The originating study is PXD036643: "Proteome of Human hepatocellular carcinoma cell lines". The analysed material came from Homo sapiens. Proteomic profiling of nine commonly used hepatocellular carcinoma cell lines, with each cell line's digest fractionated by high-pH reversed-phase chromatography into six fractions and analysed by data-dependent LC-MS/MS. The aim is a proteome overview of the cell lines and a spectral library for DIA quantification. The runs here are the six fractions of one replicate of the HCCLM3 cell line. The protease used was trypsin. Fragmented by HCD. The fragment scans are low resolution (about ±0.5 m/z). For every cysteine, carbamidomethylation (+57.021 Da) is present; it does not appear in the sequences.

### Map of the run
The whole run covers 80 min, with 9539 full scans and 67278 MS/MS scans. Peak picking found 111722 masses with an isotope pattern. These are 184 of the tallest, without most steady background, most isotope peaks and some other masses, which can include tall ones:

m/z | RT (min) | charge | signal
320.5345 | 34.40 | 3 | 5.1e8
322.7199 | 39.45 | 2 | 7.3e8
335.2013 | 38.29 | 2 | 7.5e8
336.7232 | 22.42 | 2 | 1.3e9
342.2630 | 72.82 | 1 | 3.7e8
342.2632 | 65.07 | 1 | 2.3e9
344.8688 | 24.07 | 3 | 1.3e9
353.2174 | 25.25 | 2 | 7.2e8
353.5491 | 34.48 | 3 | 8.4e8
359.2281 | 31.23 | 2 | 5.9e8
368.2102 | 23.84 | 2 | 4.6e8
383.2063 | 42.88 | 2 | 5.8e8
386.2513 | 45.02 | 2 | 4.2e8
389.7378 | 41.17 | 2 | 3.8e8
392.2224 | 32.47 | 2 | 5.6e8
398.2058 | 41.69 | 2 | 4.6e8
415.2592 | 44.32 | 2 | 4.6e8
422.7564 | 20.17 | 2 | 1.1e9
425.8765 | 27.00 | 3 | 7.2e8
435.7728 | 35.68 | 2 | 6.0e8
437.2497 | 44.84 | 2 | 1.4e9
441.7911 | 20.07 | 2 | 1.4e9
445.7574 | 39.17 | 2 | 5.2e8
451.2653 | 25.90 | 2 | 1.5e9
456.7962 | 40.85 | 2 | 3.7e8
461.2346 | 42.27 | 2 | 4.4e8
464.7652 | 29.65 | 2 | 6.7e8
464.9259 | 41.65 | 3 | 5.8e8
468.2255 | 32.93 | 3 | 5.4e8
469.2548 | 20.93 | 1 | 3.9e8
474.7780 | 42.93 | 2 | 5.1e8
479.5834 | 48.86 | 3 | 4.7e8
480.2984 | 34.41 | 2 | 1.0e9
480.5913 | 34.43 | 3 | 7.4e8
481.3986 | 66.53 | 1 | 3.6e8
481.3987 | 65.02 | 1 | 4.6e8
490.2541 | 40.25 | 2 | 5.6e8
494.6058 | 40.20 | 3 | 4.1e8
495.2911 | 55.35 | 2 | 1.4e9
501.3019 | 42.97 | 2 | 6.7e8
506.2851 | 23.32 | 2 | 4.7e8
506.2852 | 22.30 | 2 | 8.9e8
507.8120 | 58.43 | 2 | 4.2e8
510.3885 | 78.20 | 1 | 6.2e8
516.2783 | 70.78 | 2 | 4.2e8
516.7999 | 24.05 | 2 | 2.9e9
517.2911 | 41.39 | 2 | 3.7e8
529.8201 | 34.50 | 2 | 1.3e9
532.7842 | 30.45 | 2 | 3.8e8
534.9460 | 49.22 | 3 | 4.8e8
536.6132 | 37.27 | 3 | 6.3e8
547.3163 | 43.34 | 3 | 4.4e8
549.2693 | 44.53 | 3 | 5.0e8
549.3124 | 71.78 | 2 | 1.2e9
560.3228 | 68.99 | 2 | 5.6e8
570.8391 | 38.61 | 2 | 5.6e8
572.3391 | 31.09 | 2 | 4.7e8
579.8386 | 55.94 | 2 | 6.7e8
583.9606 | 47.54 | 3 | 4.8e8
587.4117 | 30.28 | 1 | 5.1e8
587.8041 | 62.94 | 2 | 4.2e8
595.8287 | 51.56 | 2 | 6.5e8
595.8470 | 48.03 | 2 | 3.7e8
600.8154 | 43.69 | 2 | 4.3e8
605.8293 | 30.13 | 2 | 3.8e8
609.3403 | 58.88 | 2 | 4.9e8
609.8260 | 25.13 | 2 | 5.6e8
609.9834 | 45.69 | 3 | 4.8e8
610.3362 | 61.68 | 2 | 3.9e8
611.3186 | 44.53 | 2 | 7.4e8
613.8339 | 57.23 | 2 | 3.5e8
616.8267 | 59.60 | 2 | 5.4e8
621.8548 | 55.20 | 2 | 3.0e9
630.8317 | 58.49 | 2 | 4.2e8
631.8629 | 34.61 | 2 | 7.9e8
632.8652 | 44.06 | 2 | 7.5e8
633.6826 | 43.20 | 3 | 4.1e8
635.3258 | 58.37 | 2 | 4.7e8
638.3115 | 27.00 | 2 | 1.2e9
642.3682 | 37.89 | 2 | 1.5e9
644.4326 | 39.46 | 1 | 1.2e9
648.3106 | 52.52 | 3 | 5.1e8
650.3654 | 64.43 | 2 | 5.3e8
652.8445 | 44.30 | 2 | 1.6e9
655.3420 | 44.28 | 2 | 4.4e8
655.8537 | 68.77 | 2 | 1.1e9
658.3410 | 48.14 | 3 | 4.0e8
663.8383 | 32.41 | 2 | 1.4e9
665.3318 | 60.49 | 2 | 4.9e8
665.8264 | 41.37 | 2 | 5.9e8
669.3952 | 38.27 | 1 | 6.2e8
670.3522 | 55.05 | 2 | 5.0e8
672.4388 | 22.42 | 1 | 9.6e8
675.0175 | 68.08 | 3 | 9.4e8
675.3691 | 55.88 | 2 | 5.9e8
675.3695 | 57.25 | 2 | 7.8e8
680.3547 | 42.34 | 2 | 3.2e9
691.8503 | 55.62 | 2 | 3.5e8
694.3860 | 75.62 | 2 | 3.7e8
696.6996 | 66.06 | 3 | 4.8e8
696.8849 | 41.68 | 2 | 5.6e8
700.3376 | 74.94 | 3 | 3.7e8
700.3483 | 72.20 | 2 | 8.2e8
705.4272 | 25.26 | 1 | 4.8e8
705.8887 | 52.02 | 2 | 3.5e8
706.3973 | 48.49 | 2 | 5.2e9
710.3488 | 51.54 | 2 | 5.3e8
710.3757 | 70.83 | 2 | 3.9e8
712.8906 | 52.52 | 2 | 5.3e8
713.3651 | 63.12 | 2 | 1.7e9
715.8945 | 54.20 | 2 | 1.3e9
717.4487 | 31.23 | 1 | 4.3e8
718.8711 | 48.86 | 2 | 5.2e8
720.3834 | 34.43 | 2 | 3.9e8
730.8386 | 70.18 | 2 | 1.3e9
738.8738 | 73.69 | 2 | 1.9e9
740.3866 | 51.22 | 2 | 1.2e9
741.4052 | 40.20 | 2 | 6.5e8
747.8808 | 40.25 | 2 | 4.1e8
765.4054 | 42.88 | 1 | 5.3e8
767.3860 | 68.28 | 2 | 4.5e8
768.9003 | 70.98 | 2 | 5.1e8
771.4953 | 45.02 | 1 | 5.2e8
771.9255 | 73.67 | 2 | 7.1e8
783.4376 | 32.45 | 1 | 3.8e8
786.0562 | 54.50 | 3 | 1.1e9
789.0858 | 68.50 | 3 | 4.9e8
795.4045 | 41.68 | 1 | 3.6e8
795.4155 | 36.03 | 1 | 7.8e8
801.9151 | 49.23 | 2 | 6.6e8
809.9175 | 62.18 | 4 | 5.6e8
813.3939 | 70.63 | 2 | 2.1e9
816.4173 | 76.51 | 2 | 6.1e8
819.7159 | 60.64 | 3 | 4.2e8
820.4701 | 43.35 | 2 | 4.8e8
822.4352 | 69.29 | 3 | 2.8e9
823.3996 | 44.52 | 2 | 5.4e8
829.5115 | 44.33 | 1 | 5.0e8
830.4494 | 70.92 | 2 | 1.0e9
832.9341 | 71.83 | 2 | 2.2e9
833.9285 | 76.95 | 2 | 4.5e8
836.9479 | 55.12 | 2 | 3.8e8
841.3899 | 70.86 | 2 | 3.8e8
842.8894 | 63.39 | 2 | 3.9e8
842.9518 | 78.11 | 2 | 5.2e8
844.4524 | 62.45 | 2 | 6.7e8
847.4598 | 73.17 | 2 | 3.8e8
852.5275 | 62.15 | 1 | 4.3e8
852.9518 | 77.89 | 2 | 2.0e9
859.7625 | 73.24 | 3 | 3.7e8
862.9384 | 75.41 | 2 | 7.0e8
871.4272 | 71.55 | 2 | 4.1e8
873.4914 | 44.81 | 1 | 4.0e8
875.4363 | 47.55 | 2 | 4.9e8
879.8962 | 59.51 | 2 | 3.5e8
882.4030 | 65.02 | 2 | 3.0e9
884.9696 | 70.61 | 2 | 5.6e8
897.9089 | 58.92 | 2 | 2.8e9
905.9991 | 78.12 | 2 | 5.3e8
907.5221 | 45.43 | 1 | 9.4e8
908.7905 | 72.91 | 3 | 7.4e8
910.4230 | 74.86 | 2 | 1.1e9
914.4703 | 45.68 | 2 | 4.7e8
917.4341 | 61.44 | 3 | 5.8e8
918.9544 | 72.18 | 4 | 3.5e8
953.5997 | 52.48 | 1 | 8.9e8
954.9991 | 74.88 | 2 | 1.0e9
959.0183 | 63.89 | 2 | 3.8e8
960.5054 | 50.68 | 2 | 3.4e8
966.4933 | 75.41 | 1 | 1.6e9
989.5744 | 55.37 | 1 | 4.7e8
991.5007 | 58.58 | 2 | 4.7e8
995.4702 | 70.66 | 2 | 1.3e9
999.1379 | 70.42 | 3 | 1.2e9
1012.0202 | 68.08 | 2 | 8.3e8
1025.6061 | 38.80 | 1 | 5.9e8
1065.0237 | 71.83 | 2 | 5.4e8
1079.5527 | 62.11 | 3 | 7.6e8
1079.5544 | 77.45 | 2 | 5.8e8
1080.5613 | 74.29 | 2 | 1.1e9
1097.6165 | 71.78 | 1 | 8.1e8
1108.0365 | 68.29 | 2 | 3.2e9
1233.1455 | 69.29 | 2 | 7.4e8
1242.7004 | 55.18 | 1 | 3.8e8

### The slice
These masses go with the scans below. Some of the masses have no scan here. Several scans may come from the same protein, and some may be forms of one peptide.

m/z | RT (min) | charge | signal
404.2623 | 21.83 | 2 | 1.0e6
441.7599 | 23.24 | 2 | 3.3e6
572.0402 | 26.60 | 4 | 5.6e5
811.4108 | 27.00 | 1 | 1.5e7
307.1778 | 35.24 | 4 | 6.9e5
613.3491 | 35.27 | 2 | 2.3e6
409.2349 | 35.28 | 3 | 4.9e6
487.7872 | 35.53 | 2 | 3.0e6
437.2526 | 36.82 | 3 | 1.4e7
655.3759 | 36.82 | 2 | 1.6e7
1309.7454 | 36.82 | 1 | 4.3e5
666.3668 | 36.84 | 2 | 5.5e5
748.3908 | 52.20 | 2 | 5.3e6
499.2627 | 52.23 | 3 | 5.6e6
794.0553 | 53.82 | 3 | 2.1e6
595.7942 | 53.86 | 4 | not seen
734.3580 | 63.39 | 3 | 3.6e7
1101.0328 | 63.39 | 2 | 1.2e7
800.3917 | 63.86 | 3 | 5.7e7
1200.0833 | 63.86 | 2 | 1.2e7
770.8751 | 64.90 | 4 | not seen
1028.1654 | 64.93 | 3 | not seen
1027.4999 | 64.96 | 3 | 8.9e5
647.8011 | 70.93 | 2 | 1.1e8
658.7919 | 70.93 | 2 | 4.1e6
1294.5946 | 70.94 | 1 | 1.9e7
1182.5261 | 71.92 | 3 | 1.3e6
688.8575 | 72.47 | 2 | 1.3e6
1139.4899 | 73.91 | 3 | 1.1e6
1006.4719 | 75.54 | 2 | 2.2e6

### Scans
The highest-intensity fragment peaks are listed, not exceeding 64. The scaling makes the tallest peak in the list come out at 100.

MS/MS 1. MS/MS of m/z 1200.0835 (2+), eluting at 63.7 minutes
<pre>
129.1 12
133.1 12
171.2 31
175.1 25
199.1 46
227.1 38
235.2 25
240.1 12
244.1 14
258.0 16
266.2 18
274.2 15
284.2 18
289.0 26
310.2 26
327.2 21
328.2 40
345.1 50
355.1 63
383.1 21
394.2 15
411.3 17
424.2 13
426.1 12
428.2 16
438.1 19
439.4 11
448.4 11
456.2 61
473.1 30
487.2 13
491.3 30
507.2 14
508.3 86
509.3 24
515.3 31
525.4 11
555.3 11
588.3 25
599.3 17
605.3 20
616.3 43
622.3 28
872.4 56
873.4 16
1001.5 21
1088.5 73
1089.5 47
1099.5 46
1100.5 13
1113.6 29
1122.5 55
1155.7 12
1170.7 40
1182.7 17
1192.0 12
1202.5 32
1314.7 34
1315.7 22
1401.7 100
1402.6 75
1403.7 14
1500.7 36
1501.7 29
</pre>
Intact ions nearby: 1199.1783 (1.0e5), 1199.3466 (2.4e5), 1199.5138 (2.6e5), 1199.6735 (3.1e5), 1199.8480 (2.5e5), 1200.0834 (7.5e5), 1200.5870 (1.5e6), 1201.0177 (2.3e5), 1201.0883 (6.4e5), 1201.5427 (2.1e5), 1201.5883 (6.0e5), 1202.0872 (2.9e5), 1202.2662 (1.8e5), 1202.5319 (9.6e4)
Top candidate: TPEQCPSVVSLLSESYNPHVR (99%)
Fragment matches:
a2+	171.2
y1+	175.1
b2+	199.1
y2+	274.2
b3-H2O+	310.2
b3+	328.2
y3-NH3+	394.2
y3+	411.3
a4+	428.2
b4-H2O+	438.1
b4+	456.2
y4-NH3+	491.3
y4+	508.3
y4+ 13C	509.3
a5+	588.3
b5-NH3+	599.3
y5-NH3+	605.3
b5+	616.3
y5+	622.3
y7+	872.4
y7+ 13C	873.4
y8+	1001.5
y9+	1088.5
y9+ 13C	1089.5
y11+	1314.7
y11+ 13C	1315.7
y12+	1401.7
y12+ 13C	1402.6
y13+	1500.7
y13+ 13C	1501.7

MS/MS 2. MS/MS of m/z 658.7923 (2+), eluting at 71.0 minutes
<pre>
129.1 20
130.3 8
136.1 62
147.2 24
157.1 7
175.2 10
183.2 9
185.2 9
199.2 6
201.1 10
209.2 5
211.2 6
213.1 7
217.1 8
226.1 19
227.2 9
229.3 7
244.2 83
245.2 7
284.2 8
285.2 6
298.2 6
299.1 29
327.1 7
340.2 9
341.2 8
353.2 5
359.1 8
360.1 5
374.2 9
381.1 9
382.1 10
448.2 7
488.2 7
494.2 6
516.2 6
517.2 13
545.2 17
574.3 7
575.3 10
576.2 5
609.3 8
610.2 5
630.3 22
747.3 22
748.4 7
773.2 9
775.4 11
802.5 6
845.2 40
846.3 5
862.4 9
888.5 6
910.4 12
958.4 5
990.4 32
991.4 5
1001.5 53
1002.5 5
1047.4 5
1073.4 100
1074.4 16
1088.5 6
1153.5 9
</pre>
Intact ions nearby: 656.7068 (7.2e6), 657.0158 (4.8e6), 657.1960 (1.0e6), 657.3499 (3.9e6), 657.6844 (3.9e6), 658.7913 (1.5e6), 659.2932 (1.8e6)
Top candidate: YYSFFDLDPK + a sodium ion in place of a proton (+21.982 Da) (site open) (90%)
Fragment matches:
y1-H2O+	129.1
y1+	147.2
y2-H2O+	226.1
y2+	244.2
a2+	299.1
b2+	327.1
y3+	359.1
y5+	609.3
b6+	845.2
b6+ 13C	846.3
b7+	958.4
y8+	990.4
y8+ 13C	991.4
b8+	1073.4
b8+ 13C	1074.4
y9+	1153.5

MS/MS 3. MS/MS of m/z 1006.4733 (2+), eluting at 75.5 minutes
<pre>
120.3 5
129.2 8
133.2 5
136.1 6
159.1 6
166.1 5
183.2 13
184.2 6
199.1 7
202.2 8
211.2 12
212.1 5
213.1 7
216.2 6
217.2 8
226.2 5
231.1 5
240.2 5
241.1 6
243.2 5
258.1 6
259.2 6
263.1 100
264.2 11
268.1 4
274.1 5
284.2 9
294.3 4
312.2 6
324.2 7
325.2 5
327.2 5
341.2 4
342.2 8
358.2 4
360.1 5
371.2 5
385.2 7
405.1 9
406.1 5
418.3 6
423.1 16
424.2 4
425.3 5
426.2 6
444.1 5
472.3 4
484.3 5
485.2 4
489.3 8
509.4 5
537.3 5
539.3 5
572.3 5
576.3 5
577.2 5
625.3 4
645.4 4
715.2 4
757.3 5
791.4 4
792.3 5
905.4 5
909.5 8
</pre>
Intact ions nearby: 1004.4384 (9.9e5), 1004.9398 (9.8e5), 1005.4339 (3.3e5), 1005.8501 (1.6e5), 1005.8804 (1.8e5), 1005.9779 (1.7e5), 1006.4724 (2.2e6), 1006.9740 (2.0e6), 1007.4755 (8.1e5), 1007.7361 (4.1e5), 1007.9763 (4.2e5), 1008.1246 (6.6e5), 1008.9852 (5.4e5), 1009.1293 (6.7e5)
Top candidate: NSGTFSSQIENTPILCPF (90%)
Fragment matches:
y1+	166.1
b2+	202.2
a3+	231.1
b3-H2O+	241.1
y2+	263.1
b4-H2O+	342.2
b4+	360.1
y3-H2O+	405.1
y3+	423.1
y3+ 13C	424.2
b5-H2O+	489.3
b6-H2O+	576.3
b8-H2O+	791.4
b8-NH3+	792.3
b9-NH3+	905.4

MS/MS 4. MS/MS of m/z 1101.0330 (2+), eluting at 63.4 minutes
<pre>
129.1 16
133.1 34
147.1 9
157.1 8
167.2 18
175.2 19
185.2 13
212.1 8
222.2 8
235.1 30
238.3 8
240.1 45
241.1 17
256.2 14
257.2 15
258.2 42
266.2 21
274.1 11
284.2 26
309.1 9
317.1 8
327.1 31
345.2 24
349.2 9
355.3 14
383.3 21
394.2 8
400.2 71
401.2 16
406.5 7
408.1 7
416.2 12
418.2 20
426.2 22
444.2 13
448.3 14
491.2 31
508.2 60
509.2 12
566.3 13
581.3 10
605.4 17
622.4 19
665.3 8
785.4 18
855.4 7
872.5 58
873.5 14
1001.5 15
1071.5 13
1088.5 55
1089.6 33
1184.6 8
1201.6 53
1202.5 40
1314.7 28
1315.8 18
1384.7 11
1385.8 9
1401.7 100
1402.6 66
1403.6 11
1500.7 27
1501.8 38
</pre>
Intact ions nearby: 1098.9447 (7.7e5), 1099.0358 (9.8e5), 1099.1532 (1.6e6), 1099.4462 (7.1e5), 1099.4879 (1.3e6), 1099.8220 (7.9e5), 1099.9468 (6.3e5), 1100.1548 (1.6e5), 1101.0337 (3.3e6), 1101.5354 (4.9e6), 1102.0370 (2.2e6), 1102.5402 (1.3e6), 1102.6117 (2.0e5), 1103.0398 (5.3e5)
Against scan 1, the neutral mass is about 198.10 Da lighter. Recurring here: that scan's y4+, y5+, y7+, y8+, y9+, y11+, y12+ and y13+. Moved by the same mass: that scan's b4+ to 258.2 (b2+ here), b5+ to 418.2 (b3+ here).
Top candidate: EQCPSVVSLLSESYNPHVR (99%)
Fragment matches:
y1-H2O+	157.1
y1+	175.2
b2-H2O+	240.1
y2-H2O+	256.2
y2-NH3+	257.2
b2+	258.2
y2+	274.1
y3-NH3+	394.2
b3-H2O+	400.2
b3+	418.2
y4-NH3+	491.2
y4+	508.2
y4+ 13C	509.2
y5-NH3+	605.4
y5+	622.4
y6+	785.4
y7-NH3+	855.4
y7+	872.5
y7+ 13C	873.5
y8+	1001.5
y9-NH3+	1071.5
y9+	1088.5
y9+ 13C	1089.6
y10-NH3+	1184.6
y10+	1201.6
y10+ 13C	1202.5
y11+	1314.7
y11+ 13C	1315.8
y12-NH3+	1384.7
y12-NH3+ 13C	1385.8
y12+	1401.7
y12+ 13C	1402.6
y13+	1500.7

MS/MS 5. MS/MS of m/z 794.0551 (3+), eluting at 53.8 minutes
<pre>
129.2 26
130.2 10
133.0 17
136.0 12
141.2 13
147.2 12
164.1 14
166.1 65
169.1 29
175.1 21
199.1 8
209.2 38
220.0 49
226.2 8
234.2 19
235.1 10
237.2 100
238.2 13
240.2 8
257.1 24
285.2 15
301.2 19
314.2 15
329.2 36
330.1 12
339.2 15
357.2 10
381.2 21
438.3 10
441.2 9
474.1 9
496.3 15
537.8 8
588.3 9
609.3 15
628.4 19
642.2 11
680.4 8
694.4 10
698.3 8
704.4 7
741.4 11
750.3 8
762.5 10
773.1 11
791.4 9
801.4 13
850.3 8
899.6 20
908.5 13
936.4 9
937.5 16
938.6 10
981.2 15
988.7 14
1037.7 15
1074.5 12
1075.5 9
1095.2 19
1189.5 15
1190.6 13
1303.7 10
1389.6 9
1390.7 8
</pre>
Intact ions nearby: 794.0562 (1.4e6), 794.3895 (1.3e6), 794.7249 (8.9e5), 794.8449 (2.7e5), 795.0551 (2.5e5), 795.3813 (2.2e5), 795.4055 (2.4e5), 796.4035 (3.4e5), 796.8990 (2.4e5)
Top candidate: VHPACPTDLTVDHSLQIDFSK (99%)
Fragment matches:
y1-H2O+	129.2
y1+	147.2
a2+	209.2
y2+	234.2
b2+	237.2
y3+	381.2
y4+	496.3
y5+	609.3
y7+	850.3
y16-H2O++	899.6
y16++	908.5
y8+	937.5
y8+ 13C	938.6
y17++	988.7
y9+ or b19++	1074.5
y10+	1189.5
y10+ 13C	1190.6
y12+	1389.6
y12+ 13C	1390.7

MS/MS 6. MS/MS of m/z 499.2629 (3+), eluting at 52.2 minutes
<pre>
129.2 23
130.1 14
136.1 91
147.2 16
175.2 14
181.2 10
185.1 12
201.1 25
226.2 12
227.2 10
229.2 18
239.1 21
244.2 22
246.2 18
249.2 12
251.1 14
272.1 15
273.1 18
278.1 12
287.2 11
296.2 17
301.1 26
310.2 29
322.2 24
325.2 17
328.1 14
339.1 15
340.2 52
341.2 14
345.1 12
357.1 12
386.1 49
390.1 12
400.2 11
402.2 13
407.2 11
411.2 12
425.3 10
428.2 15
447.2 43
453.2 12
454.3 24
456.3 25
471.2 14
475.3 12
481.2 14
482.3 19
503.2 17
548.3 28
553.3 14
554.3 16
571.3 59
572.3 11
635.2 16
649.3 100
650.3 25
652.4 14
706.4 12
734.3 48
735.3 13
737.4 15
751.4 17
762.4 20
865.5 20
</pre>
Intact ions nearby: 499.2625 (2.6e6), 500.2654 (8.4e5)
Top candidate: KDLVDYITTHYK (99%)
Fragment matches:
imm. Y	136.1
y1+	147.2
b2+	244.2
y2+	310.2
b3-H2O+	339.1
b3-NH3+	340.2
b3+	357.1
a4+	428.2
y3+	447.2
b4+	456.3
y4+	548.3
b5-H2O+	553.3
b5+	571.3
b5+ 13C	572.3
y5+	649.3
y5+ 13C	650.3
b6+	734.3
b6+ 13C	735.3
y6+	762.4

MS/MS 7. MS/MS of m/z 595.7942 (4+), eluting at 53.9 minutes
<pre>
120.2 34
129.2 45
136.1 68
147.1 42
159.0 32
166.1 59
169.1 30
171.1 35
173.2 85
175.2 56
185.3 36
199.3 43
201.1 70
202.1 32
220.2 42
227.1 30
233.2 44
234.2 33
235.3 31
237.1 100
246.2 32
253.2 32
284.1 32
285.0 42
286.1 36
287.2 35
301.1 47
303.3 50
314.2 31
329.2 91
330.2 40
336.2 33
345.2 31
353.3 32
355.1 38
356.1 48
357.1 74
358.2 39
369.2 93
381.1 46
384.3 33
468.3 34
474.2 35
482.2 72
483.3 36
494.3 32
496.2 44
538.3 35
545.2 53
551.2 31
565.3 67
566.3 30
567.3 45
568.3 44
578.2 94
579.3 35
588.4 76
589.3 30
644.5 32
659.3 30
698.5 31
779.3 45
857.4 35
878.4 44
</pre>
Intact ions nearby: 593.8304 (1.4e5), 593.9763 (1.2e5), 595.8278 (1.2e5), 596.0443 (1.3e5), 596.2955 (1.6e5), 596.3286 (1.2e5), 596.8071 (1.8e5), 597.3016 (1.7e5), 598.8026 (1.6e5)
The same neutral mass as scan 5, in a different charge state and at about the same time. The peaks in common include scan 5's b2+, y1+, y3+ and y4+.
Top candidate: VHPACPTDLTVDHSLQIDFSK (99%)
Fragment matches:
imm. F	120.2
y1+	147.1
b2+	237.1
y3+	381.1
y4+	496.2
b5+	565.3
b5+ 13C	566.3
y17+++	659.3
b8+	878.4

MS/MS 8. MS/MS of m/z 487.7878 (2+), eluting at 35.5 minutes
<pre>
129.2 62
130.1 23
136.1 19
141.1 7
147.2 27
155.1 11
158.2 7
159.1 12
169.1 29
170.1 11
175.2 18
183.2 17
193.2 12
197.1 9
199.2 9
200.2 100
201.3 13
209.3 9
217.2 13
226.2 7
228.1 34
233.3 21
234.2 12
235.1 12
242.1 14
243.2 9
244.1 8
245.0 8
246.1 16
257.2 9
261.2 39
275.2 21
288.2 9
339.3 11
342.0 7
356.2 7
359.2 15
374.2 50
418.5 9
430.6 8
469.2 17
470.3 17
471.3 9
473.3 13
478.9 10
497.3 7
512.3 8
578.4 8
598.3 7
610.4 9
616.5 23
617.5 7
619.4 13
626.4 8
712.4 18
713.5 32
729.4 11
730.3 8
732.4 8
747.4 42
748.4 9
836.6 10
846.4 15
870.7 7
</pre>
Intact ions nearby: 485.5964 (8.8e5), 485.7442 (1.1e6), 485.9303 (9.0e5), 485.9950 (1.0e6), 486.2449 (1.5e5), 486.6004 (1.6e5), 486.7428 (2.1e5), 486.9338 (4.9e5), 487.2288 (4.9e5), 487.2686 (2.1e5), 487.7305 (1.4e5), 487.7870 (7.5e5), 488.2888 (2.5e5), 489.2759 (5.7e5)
Top candidate: KNLMEIVK (90%)
Fragment matches:
y1+	147.2
b2-NH3+	226.2
y2-H2O+	228.1
y2+	246.1
b3-NH3+	339.3
b3+	356.2
y3+	359.2
b4-H2O+	469.2
precursor-H2O++	478.9
b5-H2O+	598.3
y5+	619.4
b6+	729.4
y6+	732.4
y7+	846.4

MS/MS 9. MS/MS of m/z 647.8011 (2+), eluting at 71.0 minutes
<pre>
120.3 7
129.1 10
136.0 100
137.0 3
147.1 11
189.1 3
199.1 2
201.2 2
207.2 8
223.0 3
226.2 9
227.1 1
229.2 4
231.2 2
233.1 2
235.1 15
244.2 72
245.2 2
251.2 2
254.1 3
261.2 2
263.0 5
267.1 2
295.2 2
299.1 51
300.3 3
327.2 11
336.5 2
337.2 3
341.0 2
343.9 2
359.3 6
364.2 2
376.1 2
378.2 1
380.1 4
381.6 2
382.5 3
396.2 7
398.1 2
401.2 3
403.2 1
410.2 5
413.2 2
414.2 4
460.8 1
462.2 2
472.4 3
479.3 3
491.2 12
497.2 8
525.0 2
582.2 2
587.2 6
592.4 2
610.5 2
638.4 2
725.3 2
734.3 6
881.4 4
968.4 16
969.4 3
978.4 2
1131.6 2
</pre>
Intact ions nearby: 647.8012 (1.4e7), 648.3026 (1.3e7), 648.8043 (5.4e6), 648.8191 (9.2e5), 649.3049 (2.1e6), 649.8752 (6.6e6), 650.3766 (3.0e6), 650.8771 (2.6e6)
Compared with scan 2, the neutral mass is about 21.98 Da lighter. The peaks in common include that scan's b2+, y1+, y2+ and y3+. Shifted by that mass: scan 2's y5+ to 587.2, y8+ to 968.4, y9+ to 1131.6.
Top candidate: YYSFFDLDPK (99%)
Fragment matches:
y1-H2O+	129.1
y1+	147.1
y2-H2O+	226.2
y2+	244.2
a2+	299.1
b2+	327.2
y3+	359.3
b3-H2O+	396.2
b3+	414.2
y4+	472.4
y5+	587.2
y6+	734.3
y7+	881.4
y8+	968.4
y8+ 13C	969.4
y9+	1131.6

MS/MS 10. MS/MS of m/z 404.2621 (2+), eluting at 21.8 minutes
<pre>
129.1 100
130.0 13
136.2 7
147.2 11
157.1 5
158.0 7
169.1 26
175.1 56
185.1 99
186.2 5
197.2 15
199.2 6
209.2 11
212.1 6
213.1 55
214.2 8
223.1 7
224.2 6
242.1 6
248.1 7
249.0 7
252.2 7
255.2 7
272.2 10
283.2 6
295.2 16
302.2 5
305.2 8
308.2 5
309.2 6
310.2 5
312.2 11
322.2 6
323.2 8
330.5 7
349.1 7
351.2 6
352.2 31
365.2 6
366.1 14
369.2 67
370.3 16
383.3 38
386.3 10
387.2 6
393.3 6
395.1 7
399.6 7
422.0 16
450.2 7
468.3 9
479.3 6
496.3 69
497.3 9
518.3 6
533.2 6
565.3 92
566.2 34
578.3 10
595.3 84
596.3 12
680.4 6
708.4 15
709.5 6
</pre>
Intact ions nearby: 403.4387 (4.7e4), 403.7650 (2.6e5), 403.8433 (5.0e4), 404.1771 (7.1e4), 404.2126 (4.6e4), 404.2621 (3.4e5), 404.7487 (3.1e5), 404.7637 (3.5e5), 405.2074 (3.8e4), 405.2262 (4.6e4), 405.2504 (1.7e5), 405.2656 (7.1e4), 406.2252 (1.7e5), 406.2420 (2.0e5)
Top candidate: VLVIAHR (99%)
Fragment matches:
y1-H2O+	157.1
y1-NH3+	158.0
y1+	175.1
a2+	185.1
b2+	213.1
y2-NH3+ or b3-NH3+	295.2
b3+ or y2+	312.2
y3-H2O+	365.2
y3-NH3+	366.1
y3+	383.3
a5+	468.3
y4+	496.3
y4+ 13C	497.3
y5-NH3+	578.3
y5+	595.3
y5+ 13C	596.3
y6+	708.4
y6+ 13C	709.5

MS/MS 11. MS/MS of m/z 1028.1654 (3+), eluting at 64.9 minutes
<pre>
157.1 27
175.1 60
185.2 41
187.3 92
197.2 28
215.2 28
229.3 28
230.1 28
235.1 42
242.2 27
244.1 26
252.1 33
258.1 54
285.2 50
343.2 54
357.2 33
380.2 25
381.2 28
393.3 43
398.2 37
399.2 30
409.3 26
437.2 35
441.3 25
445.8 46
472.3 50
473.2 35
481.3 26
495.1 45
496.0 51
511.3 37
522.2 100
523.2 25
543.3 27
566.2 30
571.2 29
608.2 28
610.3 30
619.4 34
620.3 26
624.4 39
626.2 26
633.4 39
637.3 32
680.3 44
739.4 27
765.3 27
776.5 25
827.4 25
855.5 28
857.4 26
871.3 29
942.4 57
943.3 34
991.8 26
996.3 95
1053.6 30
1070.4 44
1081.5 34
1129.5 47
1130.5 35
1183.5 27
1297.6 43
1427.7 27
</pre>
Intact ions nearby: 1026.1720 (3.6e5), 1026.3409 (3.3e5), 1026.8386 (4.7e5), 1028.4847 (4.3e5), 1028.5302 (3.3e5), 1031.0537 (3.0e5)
Top candidate: TLQEVHFLLHPSDHENIQAFSDEFAR selected as M+2 (99%)
Fragment matches:
y1-H2O+	157.1
y1+	175.1
a2+	187.3
y3++ or b2-H2O+	197.2
b2+	215.2
b3+	343.2
y3+	393.3
b4+	472.3
y4+	522.2
y4+ 13C	523.2
a5+	543.3
b5+	571.2
b10++	610.3
b16+++	633.4
y5+	637.3
b7+	855.5
y7+	871.3
y8+	942.4
y8+ 13C	943.3
y9+ or b18++	1070.4
y10+	1183.5
y11+	1297.6

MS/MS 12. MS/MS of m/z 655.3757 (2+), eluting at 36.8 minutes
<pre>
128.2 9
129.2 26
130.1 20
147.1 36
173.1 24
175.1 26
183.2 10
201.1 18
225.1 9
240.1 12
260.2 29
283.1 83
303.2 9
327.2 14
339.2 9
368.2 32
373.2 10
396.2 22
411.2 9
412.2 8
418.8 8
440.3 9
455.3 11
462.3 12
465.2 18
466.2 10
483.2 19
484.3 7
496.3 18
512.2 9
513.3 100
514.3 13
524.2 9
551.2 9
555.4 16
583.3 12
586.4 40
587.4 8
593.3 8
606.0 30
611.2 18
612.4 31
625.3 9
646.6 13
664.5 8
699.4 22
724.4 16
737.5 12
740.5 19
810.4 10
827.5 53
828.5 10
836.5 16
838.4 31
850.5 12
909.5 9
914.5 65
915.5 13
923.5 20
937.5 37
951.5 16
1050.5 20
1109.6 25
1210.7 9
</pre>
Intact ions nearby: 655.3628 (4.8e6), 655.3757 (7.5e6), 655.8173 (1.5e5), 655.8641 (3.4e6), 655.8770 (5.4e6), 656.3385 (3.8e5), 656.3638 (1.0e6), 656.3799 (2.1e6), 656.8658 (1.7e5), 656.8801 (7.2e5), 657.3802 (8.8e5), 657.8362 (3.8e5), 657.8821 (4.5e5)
Top candidate: VTGESHIGGVLLK (99%)
Fragment matches:
y1-H2O+	129.2
y1+	147.1
a2+	173.1
b2-H2O+	183.2
b2+	201.1
b3-H2O+	240.1
y2+	260.2
y3+	373.2
y8++	418.8
y4-NH3+	455.3
y9++	462.3
y11++	555.4
a6+	583.3
y6+	586.4
y6+ 13C	587.4
b6-H2O+	593.3
y12++	606.0
b6+	611.2
precursor-H2O++	646.6
y7+	699.4
b7+	724.4
a9+	810.4
y8+	836.5
b9+	838.4
a10+	909.5
y9+	923.5
b10+	937.5
b11+	1050.5
y11+	1109.6
y12+	1210.7

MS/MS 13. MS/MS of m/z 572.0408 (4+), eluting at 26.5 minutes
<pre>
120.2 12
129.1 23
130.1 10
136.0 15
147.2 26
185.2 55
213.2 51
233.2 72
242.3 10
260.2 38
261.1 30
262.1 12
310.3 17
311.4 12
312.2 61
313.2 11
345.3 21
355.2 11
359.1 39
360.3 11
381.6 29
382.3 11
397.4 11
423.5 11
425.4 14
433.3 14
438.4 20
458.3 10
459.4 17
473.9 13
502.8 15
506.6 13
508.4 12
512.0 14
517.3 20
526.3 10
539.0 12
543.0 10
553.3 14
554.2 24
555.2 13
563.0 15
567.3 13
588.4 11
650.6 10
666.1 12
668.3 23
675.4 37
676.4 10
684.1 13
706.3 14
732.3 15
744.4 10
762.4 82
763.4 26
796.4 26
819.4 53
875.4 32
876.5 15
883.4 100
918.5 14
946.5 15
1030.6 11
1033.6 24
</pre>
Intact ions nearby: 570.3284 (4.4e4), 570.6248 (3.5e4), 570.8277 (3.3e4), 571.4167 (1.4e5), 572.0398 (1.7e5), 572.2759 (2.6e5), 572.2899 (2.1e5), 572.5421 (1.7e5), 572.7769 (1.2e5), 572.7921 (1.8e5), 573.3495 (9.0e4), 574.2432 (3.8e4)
Top candidate: ALLFVMM(ox)DLTGEVSNGAVAMAK selected as M+1 (45%) or ALLFVM(ox)MDLTGEVSNGAVAMAK selected as M+1 (30%) or ALLFVMM(ox)DLTGEVSN(deam)GAVAMAK (10%)
Fragment matches, assuming the first:
imm. F	120.2
y1-H2O+	129.1
y1+	147.2
b2+	185.2
y5++	260.2
y11++	539.0
b6+	675.4
b6+ 13C	676.4
y8-NH3+	744.4
b14++	762.4
b15++	819.4
b17++	883.4

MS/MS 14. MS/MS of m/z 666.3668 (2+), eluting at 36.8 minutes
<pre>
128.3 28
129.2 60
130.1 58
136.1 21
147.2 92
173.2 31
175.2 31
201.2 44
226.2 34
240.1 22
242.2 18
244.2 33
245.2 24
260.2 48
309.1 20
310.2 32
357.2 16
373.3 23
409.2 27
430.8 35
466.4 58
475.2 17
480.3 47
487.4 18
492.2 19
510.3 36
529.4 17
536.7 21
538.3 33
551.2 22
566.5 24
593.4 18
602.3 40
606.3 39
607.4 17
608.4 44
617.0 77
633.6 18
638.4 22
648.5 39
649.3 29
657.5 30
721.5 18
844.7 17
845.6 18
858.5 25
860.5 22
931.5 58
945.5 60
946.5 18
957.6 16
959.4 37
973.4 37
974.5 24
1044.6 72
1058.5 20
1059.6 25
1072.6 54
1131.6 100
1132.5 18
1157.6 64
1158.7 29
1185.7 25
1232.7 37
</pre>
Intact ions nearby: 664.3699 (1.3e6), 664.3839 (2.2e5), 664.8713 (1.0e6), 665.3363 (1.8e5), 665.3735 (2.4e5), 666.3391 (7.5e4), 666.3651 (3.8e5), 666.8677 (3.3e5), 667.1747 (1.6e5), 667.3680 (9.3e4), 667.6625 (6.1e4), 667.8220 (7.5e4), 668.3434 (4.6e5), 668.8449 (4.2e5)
Top candidate: no confident match

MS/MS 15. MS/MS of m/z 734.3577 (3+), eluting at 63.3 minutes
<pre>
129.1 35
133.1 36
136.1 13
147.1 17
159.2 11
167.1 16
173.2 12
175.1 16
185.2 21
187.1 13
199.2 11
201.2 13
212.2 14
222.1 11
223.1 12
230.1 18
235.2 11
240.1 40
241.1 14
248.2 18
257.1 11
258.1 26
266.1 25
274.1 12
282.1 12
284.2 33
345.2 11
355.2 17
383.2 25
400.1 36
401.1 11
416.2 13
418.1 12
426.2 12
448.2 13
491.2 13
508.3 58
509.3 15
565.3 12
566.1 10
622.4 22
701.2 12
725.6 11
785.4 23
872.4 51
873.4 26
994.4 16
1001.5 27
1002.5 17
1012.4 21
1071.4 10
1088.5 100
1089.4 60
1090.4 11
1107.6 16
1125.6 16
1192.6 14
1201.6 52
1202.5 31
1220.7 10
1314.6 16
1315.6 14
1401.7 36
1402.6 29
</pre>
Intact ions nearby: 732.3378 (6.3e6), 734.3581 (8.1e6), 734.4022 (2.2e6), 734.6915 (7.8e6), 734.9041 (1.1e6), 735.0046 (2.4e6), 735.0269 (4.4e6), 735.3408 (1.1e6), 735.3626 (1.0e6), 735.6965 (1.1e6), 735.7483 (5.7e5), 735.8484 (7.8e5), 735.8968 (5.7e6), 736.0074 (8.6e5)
The same neutral mass as scan 4, in a different charge state and at about the same time. The peaks in common include that scan's y5+, y6+, y7+, y8+, y9+, y10+, y11+ and y12+.
Top candidate: EQCPSVVSLLSESYNPHVR (99%)
Fragment matches:
imm. Y	136.1
y1+	175.1
a2+	230.1
b2-H2O+	240.1
y2-NH3+	257.1
b2+	258.1
y2+	274.1
b3-H2O+	400.1
b3+	418.1
y4-NH3+	491.2
y4+	508.3
y4+ 13C	509.3
y5+	622.4
b6+	701.2
y6+	785.4
y7+	872.4
y7+ 13C	873.4
y8+	1001.5
y8+ 13C	1002.5
y9-NH3+	1071.4
y9+	1088.5
y9+ 13C	1089.4
y10+	1201.6
y10+ 13C	1202.5
y11+	1314.6
y11+ 13C	1315.6
y12+	1401.7
y12+ 13C	1402.6

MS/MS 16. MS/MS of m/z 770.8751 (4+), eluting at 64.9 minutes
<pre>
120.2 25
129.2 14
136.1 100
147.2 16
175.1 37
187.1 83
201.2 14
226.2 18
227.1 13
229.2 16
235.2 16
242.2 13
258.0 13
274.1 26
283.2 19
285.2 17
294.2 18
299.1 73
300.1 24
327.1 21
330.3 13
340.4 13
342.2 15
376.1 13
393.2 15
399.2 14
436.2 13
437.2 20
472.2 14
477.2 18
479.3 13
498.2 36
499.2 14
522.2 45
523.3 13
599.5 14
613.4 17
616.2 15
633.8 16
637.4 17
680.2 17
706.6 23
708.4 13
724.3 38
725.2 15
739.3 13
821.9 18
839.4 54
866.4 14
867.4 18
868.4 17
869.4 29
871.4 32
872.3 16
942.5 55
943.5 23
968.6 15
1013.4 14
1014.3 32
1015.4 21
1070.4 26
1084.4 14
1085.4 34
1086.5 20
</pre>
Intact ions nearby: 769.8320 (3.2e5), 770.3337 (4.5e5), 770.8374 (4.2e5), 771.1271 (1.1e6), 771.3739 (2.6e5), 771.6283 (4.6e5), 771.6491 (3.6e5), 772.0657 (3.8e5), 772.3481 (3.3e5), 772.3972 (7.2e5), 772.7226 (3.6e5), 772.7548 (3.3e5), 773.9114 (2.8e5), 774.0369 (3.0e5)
Top candidate: TLQEVHFLLHPSDHENIQAFSDEFAR (90%)
Fragment matches:
imm. F	120.2
y1+	175.1
a2+	187.1
y3+	393.2
y7++	436.2
b4+	472.2
y4+	522.2
y4+ 13C	523.3
y5+	637.4
b6+	708.4
y6+	724.3
y6+ 13C	725.2
y7+	871.4
y7+ 13C	872.3
y8+	942.5
y8+ 13C	943.5
b8+	968.6
y9+	1070.4

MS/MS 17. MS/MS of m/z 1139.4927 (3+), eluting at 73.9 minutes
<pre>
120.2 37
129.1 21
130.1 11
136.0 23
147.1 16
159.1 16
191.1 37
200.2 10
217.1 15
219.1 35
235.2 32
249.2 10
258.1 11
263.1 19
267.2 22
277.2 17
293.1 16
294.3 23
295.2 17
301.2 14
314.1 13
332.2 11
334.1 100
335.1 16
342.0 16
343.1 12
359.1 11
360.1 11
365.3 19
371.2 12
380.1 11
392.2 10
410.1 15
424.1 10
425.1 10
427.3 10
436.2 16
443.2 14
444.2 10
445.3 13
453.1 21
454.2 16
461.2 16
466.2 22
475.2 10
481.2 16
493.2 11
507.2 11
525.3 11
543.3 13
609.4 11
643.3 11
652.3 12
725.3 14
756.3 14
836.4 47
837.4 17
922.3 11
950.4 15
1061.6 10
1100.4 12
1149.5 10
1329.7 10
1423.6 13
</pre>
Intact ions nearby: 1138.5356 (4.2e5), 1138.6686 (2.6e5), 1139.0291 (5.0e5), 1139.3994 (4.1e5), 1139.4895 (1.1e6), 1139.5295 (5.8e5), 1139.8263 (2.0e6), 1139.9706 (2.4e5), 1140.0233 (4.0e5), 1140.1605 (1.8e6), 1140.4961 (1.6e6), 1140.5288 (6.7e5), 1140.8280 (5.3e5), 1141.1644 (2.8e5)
Top candidate: FADFFEDDTISEYIYHCNAQNPSGETAFK (90%)
Fragment matches:
imm. F	120.2
y1-H2O+	129.1
imm. Y	136.0
y1+	147.1
a2+	191.1
b2+	219.1
y2-NH3+	277.2
y2+	294.3
b3+	334.1
y3+	365.3
y4+	466.2
b4+	481.2
y6+	652.3
y8+	836.4
y8+ 13C	837.4
y9+	950.4
y11+	1149.5
y13+	1423.6

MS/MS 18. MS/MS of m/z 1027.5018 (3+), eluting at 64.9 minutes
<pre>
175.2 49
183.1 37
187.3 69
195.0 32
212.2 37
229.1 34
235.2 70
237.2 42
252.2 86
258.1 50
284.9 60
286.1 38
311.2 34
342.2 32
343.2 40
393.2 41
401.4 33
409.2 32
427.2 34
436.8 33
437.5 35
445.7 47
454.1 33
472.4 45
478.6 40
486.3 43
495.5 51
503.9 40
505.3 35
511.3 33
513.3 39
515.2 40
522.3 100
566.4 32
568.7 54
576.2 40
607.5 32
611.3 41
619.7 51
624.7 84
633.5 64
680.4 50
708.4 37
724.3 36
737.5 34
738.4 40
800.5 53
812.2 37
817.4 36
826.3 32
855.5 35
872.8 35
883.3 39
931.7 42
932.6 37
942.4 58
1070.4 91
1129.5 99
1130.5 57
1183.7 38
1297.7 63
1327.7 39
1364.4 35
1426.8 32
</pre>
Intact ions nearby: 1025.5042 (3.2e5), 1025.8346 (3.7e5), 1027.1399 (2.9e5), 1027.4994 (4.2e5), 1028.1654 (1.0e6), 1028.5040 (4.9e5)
Same neutral mass as scan 16, in a different charge state and at about the same time. The peaks in common include that scan's b6+, y1+, y3+, y4+, y6+ and y8+.
Top candidate: TLQEVHFLLHPSDHENIQAFSDEFAR (99%)
Fragment matches:
y1+	175.2
a2+	187.3
b3+	343.2
y3+	393.2
y4+	522.3
b6+	708.4
y6+	724.3
b7+	855.5
y15++	883.3
y8+	942.4
y9+ or b18++	1070.4
y10+	1183.7
y11+	1297.7
y12+	1426.8

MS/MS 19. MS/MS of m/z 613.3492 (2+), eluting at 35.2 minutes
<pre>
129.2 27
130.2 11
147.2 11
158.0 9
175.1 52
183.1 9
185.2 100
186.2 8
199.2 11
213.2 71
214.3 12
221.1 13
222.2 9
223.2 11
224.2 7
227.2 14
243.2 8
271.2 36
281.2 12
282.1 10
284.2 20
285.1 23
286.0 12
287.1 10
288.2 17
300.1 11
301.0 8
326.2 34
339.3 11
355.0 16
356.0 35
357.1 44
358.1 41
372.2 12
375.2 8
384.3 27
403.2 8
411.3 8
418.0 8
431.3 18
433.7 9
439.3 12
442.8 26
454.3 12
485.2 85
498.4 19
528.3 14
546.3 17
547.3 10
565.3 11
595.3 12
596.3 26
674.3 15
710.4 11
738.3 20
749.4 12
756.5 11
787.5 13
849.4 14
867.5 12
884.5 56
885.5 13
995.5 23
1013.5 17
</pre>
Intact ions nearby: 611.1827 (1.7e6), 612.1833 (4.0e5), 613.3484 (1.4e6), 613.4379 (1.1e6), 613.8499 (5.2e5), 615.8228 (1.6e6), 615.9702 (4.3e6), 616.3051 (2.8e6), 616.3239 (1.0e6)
Top candidate: VIEPLKDFHK (99%)
Fragment matches:
y1-H2O+	129.2
y1+	147.2
a2+	185.2
b2+	213.2
y2+	284.2
a4+	411.3
y3+	431.3
b4+	439.3
y7++	442.8
y4-H2O+	528.3
y4+	546.3
y5+	674.3
y6+	787.5
y7-NH3+	867.5
y7+	884.5
y7+ 13C	885.5
y8-H2O+	995.5
y8+	1013.5

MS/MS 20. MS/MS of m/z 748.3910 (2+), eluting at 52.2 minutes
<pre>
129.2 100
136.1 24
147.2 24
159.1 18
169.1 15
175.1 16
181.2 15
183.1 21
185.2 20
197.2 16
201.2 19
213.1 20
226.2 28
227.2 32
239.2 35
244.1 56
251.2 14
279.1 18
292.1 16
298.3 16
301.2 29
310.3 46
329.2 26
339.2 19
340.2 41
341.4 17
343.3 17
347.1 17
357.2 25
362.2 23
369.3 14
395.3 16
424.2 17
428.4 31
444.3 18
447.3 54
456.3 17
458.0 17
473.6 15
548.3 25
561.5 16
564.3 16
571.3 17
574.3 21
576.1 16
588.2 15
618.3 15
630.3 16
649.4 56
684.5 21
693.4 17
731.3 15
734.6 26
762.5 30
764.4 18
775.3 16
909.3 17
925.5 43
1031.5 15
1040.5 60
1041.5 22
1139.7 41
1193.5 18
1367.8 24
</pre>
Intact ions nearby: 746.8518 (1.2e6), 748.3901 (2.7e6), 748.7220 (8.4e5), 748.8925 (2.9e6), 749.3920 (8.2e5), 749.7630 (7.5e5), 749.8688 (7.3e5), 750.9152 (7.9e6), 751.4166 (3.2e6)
The same neutral mass as scan 6, at another charge and at about the same time. Recurring here: that scan's b5+, b6+, y1+, y2+, y3+, y4+, y5+ and y6+.
Top candidate: KDLVDYITTHYK (99%)
Fragment matches:
y1-H2O+	129.2
imm. Y	136.1
y1+	147.2
b2-H2O+	226.2
b2-NH3+	227.2
b2+	244.1
y2+	310.3
b3-NH3+	340.2
b3+	357.2
a4+	428.4
y3+	447.3
b4+	456.3
y4+	548.3
b5+	571.3
y5+	649.4
y11++	684.5
b6+	734.6
y6+	762.5
y7+	925.5
b9-H2O+	1031.5
y8+	1040.5
y8+ 13C	1041.5
y9+	1139.7
y11+	1367.8

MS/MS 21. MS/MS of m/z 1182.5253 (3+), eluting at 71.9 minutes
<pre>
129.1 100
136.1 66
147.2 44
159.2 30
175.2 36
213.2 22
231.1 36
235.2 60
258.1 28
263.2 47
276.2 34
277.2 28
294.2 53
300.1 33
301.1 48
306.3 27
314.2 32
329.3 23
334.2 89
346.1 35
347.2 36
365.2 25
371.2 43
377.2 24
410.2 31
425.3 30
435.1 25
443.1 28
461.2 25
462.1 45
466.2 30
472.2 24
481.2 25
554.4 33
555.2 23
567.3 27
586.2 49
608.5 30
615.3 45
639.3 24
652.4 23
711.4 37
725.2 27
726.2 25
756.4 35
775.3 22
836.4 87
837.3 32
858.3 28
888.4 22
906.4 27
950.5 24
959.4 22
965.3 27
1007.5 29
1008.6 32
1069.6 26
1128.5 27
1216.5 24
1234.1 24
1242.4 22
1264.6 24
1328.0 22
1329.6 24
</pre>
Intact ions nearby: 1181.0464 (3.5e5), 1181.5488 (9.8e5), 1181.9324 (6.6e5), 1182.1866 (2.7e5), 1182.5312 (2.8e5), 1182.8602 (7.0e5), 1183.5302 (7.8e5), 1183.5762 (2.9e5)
Top candidate: KFADFFEDDTISEYIYHCNAQNPSGETAFK selected as M+1 (95%)
Fragment matches:
y1-H2O+	129.1
imm. Y	136.1
y1+	147.2
b2-H2O+	258.1
b2+	276.2
y2+	294.2
b3+	347.2
y3+	365.2
b4+	462.1
y4+	466.2
y6+	652.4
b6+	756.4
y8+	836.4
y8+ 13C	837.3
y9+	950.5
b24+++	965.3
b10+	1216.5
b20++	1234.1
b11+	1329.6

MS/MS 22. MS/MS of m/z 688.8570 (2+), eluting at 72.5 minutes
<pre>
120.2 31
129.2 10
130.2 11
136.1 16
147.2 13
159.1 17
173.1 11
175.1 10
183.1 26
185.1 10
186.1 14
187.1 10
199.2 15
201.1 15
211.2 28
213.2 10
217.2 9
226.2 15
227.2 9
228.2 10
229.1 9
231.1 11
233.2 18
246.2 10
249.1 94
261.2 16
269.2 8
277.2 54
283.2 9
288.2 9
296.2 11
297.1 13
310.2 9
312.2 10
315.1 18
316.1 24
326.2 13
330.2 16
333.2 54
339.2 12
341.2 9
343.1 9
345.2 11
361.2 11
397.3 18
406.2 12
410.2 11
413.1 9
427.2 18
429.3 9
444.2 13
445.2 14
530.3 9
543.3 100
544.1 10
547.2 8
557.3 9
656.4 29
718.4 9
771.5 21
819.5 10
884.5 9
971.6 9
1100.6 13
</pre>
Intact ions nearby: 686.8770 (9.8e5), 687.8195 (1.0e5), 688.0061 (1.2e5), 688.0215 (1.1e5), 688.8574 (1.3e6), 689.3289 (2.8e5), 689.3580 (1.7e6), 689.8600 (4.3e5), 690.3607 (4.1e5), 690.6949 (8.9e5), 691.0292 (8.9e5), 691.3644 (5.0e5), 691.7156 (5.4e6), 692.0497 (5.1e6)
Top candidate: FEESLDLPLWK (99%)
Fragment matches:
y1-H2O+	129.2
y1+	147.2
imm. W	159.1
a2+	249.1
b2+	277.2
y2+	333.2
b3+	406.2
y3-NH3+	429.3
y4+	543.3
y5+	656.4
y6+	771.5
y7+	884.5
y8+	971.6
y9+	1100.6

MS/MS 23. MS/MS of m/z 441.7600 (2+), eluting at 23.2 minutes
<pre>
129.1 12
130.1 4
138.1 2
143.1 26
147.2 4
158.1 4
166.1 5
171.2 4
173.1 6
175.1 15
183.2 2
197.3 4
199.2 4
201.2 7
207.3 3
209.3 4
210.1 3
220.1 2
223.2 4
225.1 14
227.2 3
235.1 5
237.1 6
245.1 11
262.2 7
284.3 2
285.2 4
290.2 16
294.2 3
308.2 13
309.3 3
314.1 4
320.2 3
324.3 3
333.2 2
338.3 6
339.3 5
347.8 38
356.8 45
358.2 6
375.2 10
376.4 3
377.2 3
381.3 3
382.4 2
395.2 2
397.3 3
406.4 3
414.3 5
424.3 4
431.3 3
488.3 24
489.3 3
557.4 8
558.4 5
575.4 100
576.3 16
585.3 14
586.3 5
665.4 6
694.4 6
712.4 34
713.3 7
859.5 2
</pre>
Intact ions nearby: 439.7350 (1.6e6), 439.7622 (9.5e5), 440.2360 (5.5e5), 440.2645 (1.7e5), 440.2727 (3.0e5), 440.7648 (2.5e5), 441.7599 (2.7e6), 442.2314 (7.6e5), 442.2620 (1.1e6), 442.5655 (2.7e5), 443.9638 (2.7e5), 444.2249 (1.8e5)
Top candidate: AVHSLLSR (99%)
Fragment matches:
a2+	143.1
y1-NH3+	158.1
b2+	171.2
y1+	175.1
y2-NH3+	245.1
y2+	262.2
b3-H2O+	290.2
b3+	308.2
y6-H2O++	347.8
y6++	356.8
y3-NH3+	358.2
y3+	375.2
y3+ 13C	376.4
b4-H2O+	377.2
b4+	395.2
y4+	488.3
y4+ 13C	489.3
y5-H2O+	557.4
y5+	575.4
y5+ 13C	576.3
y6-H2O+	694.4
y6+	712.4
y6+ 13C	713.3

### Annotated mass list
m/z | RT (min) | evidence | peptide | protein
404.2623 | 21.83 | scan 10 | VLVIAHR | TAP2 (or a close relative)
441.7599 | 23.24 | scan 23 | AVHSLLSR | TRRAP
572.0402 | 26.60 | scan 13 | ALLFVMM(ox)DLTGEVSNGAVAMAK selected as M+1 (modification uncertain) | TRRAP
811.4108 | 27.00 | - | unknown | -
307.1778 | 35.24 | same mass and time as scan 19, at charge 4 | VIEPLKDFHK | GMPS
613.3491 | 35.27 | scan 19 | VIEPLKDFHK | GMPS
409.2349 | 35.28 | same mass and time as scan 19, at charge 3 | VIEPLKDFHK | GMPS
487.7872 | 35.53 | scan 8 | KNLMEIVK | -
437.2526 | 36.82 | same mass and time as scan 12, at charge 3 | VTGESHIGGVLLK | FERMT3
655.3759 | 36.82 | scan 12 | VTGESHIGGVLLK | FERMT3
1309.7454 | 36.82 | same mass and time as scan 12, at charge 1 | VTGESHIGGVLLK | FERMT3
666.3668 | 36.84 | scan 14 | unknown | -
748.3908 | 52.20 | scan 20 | KDLVDYITTHYK | PMPCB
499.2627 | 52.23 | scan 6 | KDLVDYITTHYK | PMPCB
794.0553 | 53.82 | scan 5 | VHPACPTDLTVDHSLQIDFSK | IREB2
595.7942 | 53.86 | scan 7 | VHPACPTDLTVDHSLQIDFSK | IREB2
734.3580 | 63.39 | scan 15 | EQCPSVVSLLSESYNPHVR | PSMD1
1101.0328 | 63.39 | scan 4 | EQCPSVVSLLSESYNPHVR | PSMD1
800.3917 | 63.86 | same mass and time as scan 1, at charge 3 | TPEQCPSVVSLLSESYNPHVR | PSMD1
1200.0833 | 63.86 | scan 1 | TPEQCPSVVSLLSESYNPHVR | PSMD1
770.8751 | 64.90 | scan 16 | TLQEVHFLLHPSDHENIQAFSDEFAR | PARP14
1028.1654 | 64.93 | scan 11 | TLQEVHFLLHPSDHENIQAFSDEFAR selected as M+2 | PARP14
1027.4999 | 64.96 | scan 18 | TLQEVHFLLHPSDHENIQAFSDEFAR | PARP14
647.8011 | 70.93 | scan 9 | YYSFFDLDPK | FERMT3
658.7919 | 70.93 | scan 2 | YYSFFDLDPK with a sodium ion in place of a proton (+21.982 Da) (unlocalised) | FERMT3
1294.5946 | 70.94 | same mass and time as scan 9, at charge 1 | YYSFFDLDPK | FERMT3
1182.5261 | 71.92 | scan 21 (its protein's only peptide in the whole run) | KFADFFEDDTISEYIYHCNAQNPSGETAFK selected as M+1 | ABHD4 (rests on one peptide)
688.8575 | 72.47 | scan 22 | FEESLDLPLWK | PARP14
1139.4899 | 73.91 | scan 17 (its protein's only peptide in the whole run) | FADFFEDDTISEYIYHCNAQNPSGETAFK | ABHD4 (rests on one peptide)
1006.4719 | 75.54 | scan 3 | NSGTFSSQIENTPILCPF | IREB2

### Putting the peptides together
- Scans 1, 4 and 15: 2 peptides of 26S proteasome non-ATPase regulatory subunit 1 (PSMD1, Q99460). These scans cover residues 629-649 of its 953 residues.
- Scans 2, 9 and 12: 2 peptides of Fermitin family homolog 3 (FERMT3, Q86UX7). These scans cover residues 36-48 and 253-262 of its 667 residues.
- Scans 3, 5 and 7: 2 peptides of Iron-responsive element-binding protein 2 (IREB2, P48200). These scans cover residues 116-136 and 186-203 of its 963 residues.
- Scans 11, 16, 18 and 22: 2 peptides of Protein mono-ADP-ribosyltransferase PARP14 (PARP14, Q460N5). These scans cover residues 322-332 and 1163-1188 of its 1801 residues.
- Scans 13 and 23: 2 peptides of Transformation/transcription domain-associated protein (TRRAP, Q9Y4A5). These scans cover residues 1186-1207 and 2211-2218 of its 3859 residues.
- Scans 17 and 21: 2 peptides of (Lyso)-N-acylphosphatidylethanolamine lipase (ABHD4, Q8TB40). These scans cover residues 228-257 of its 342 residues.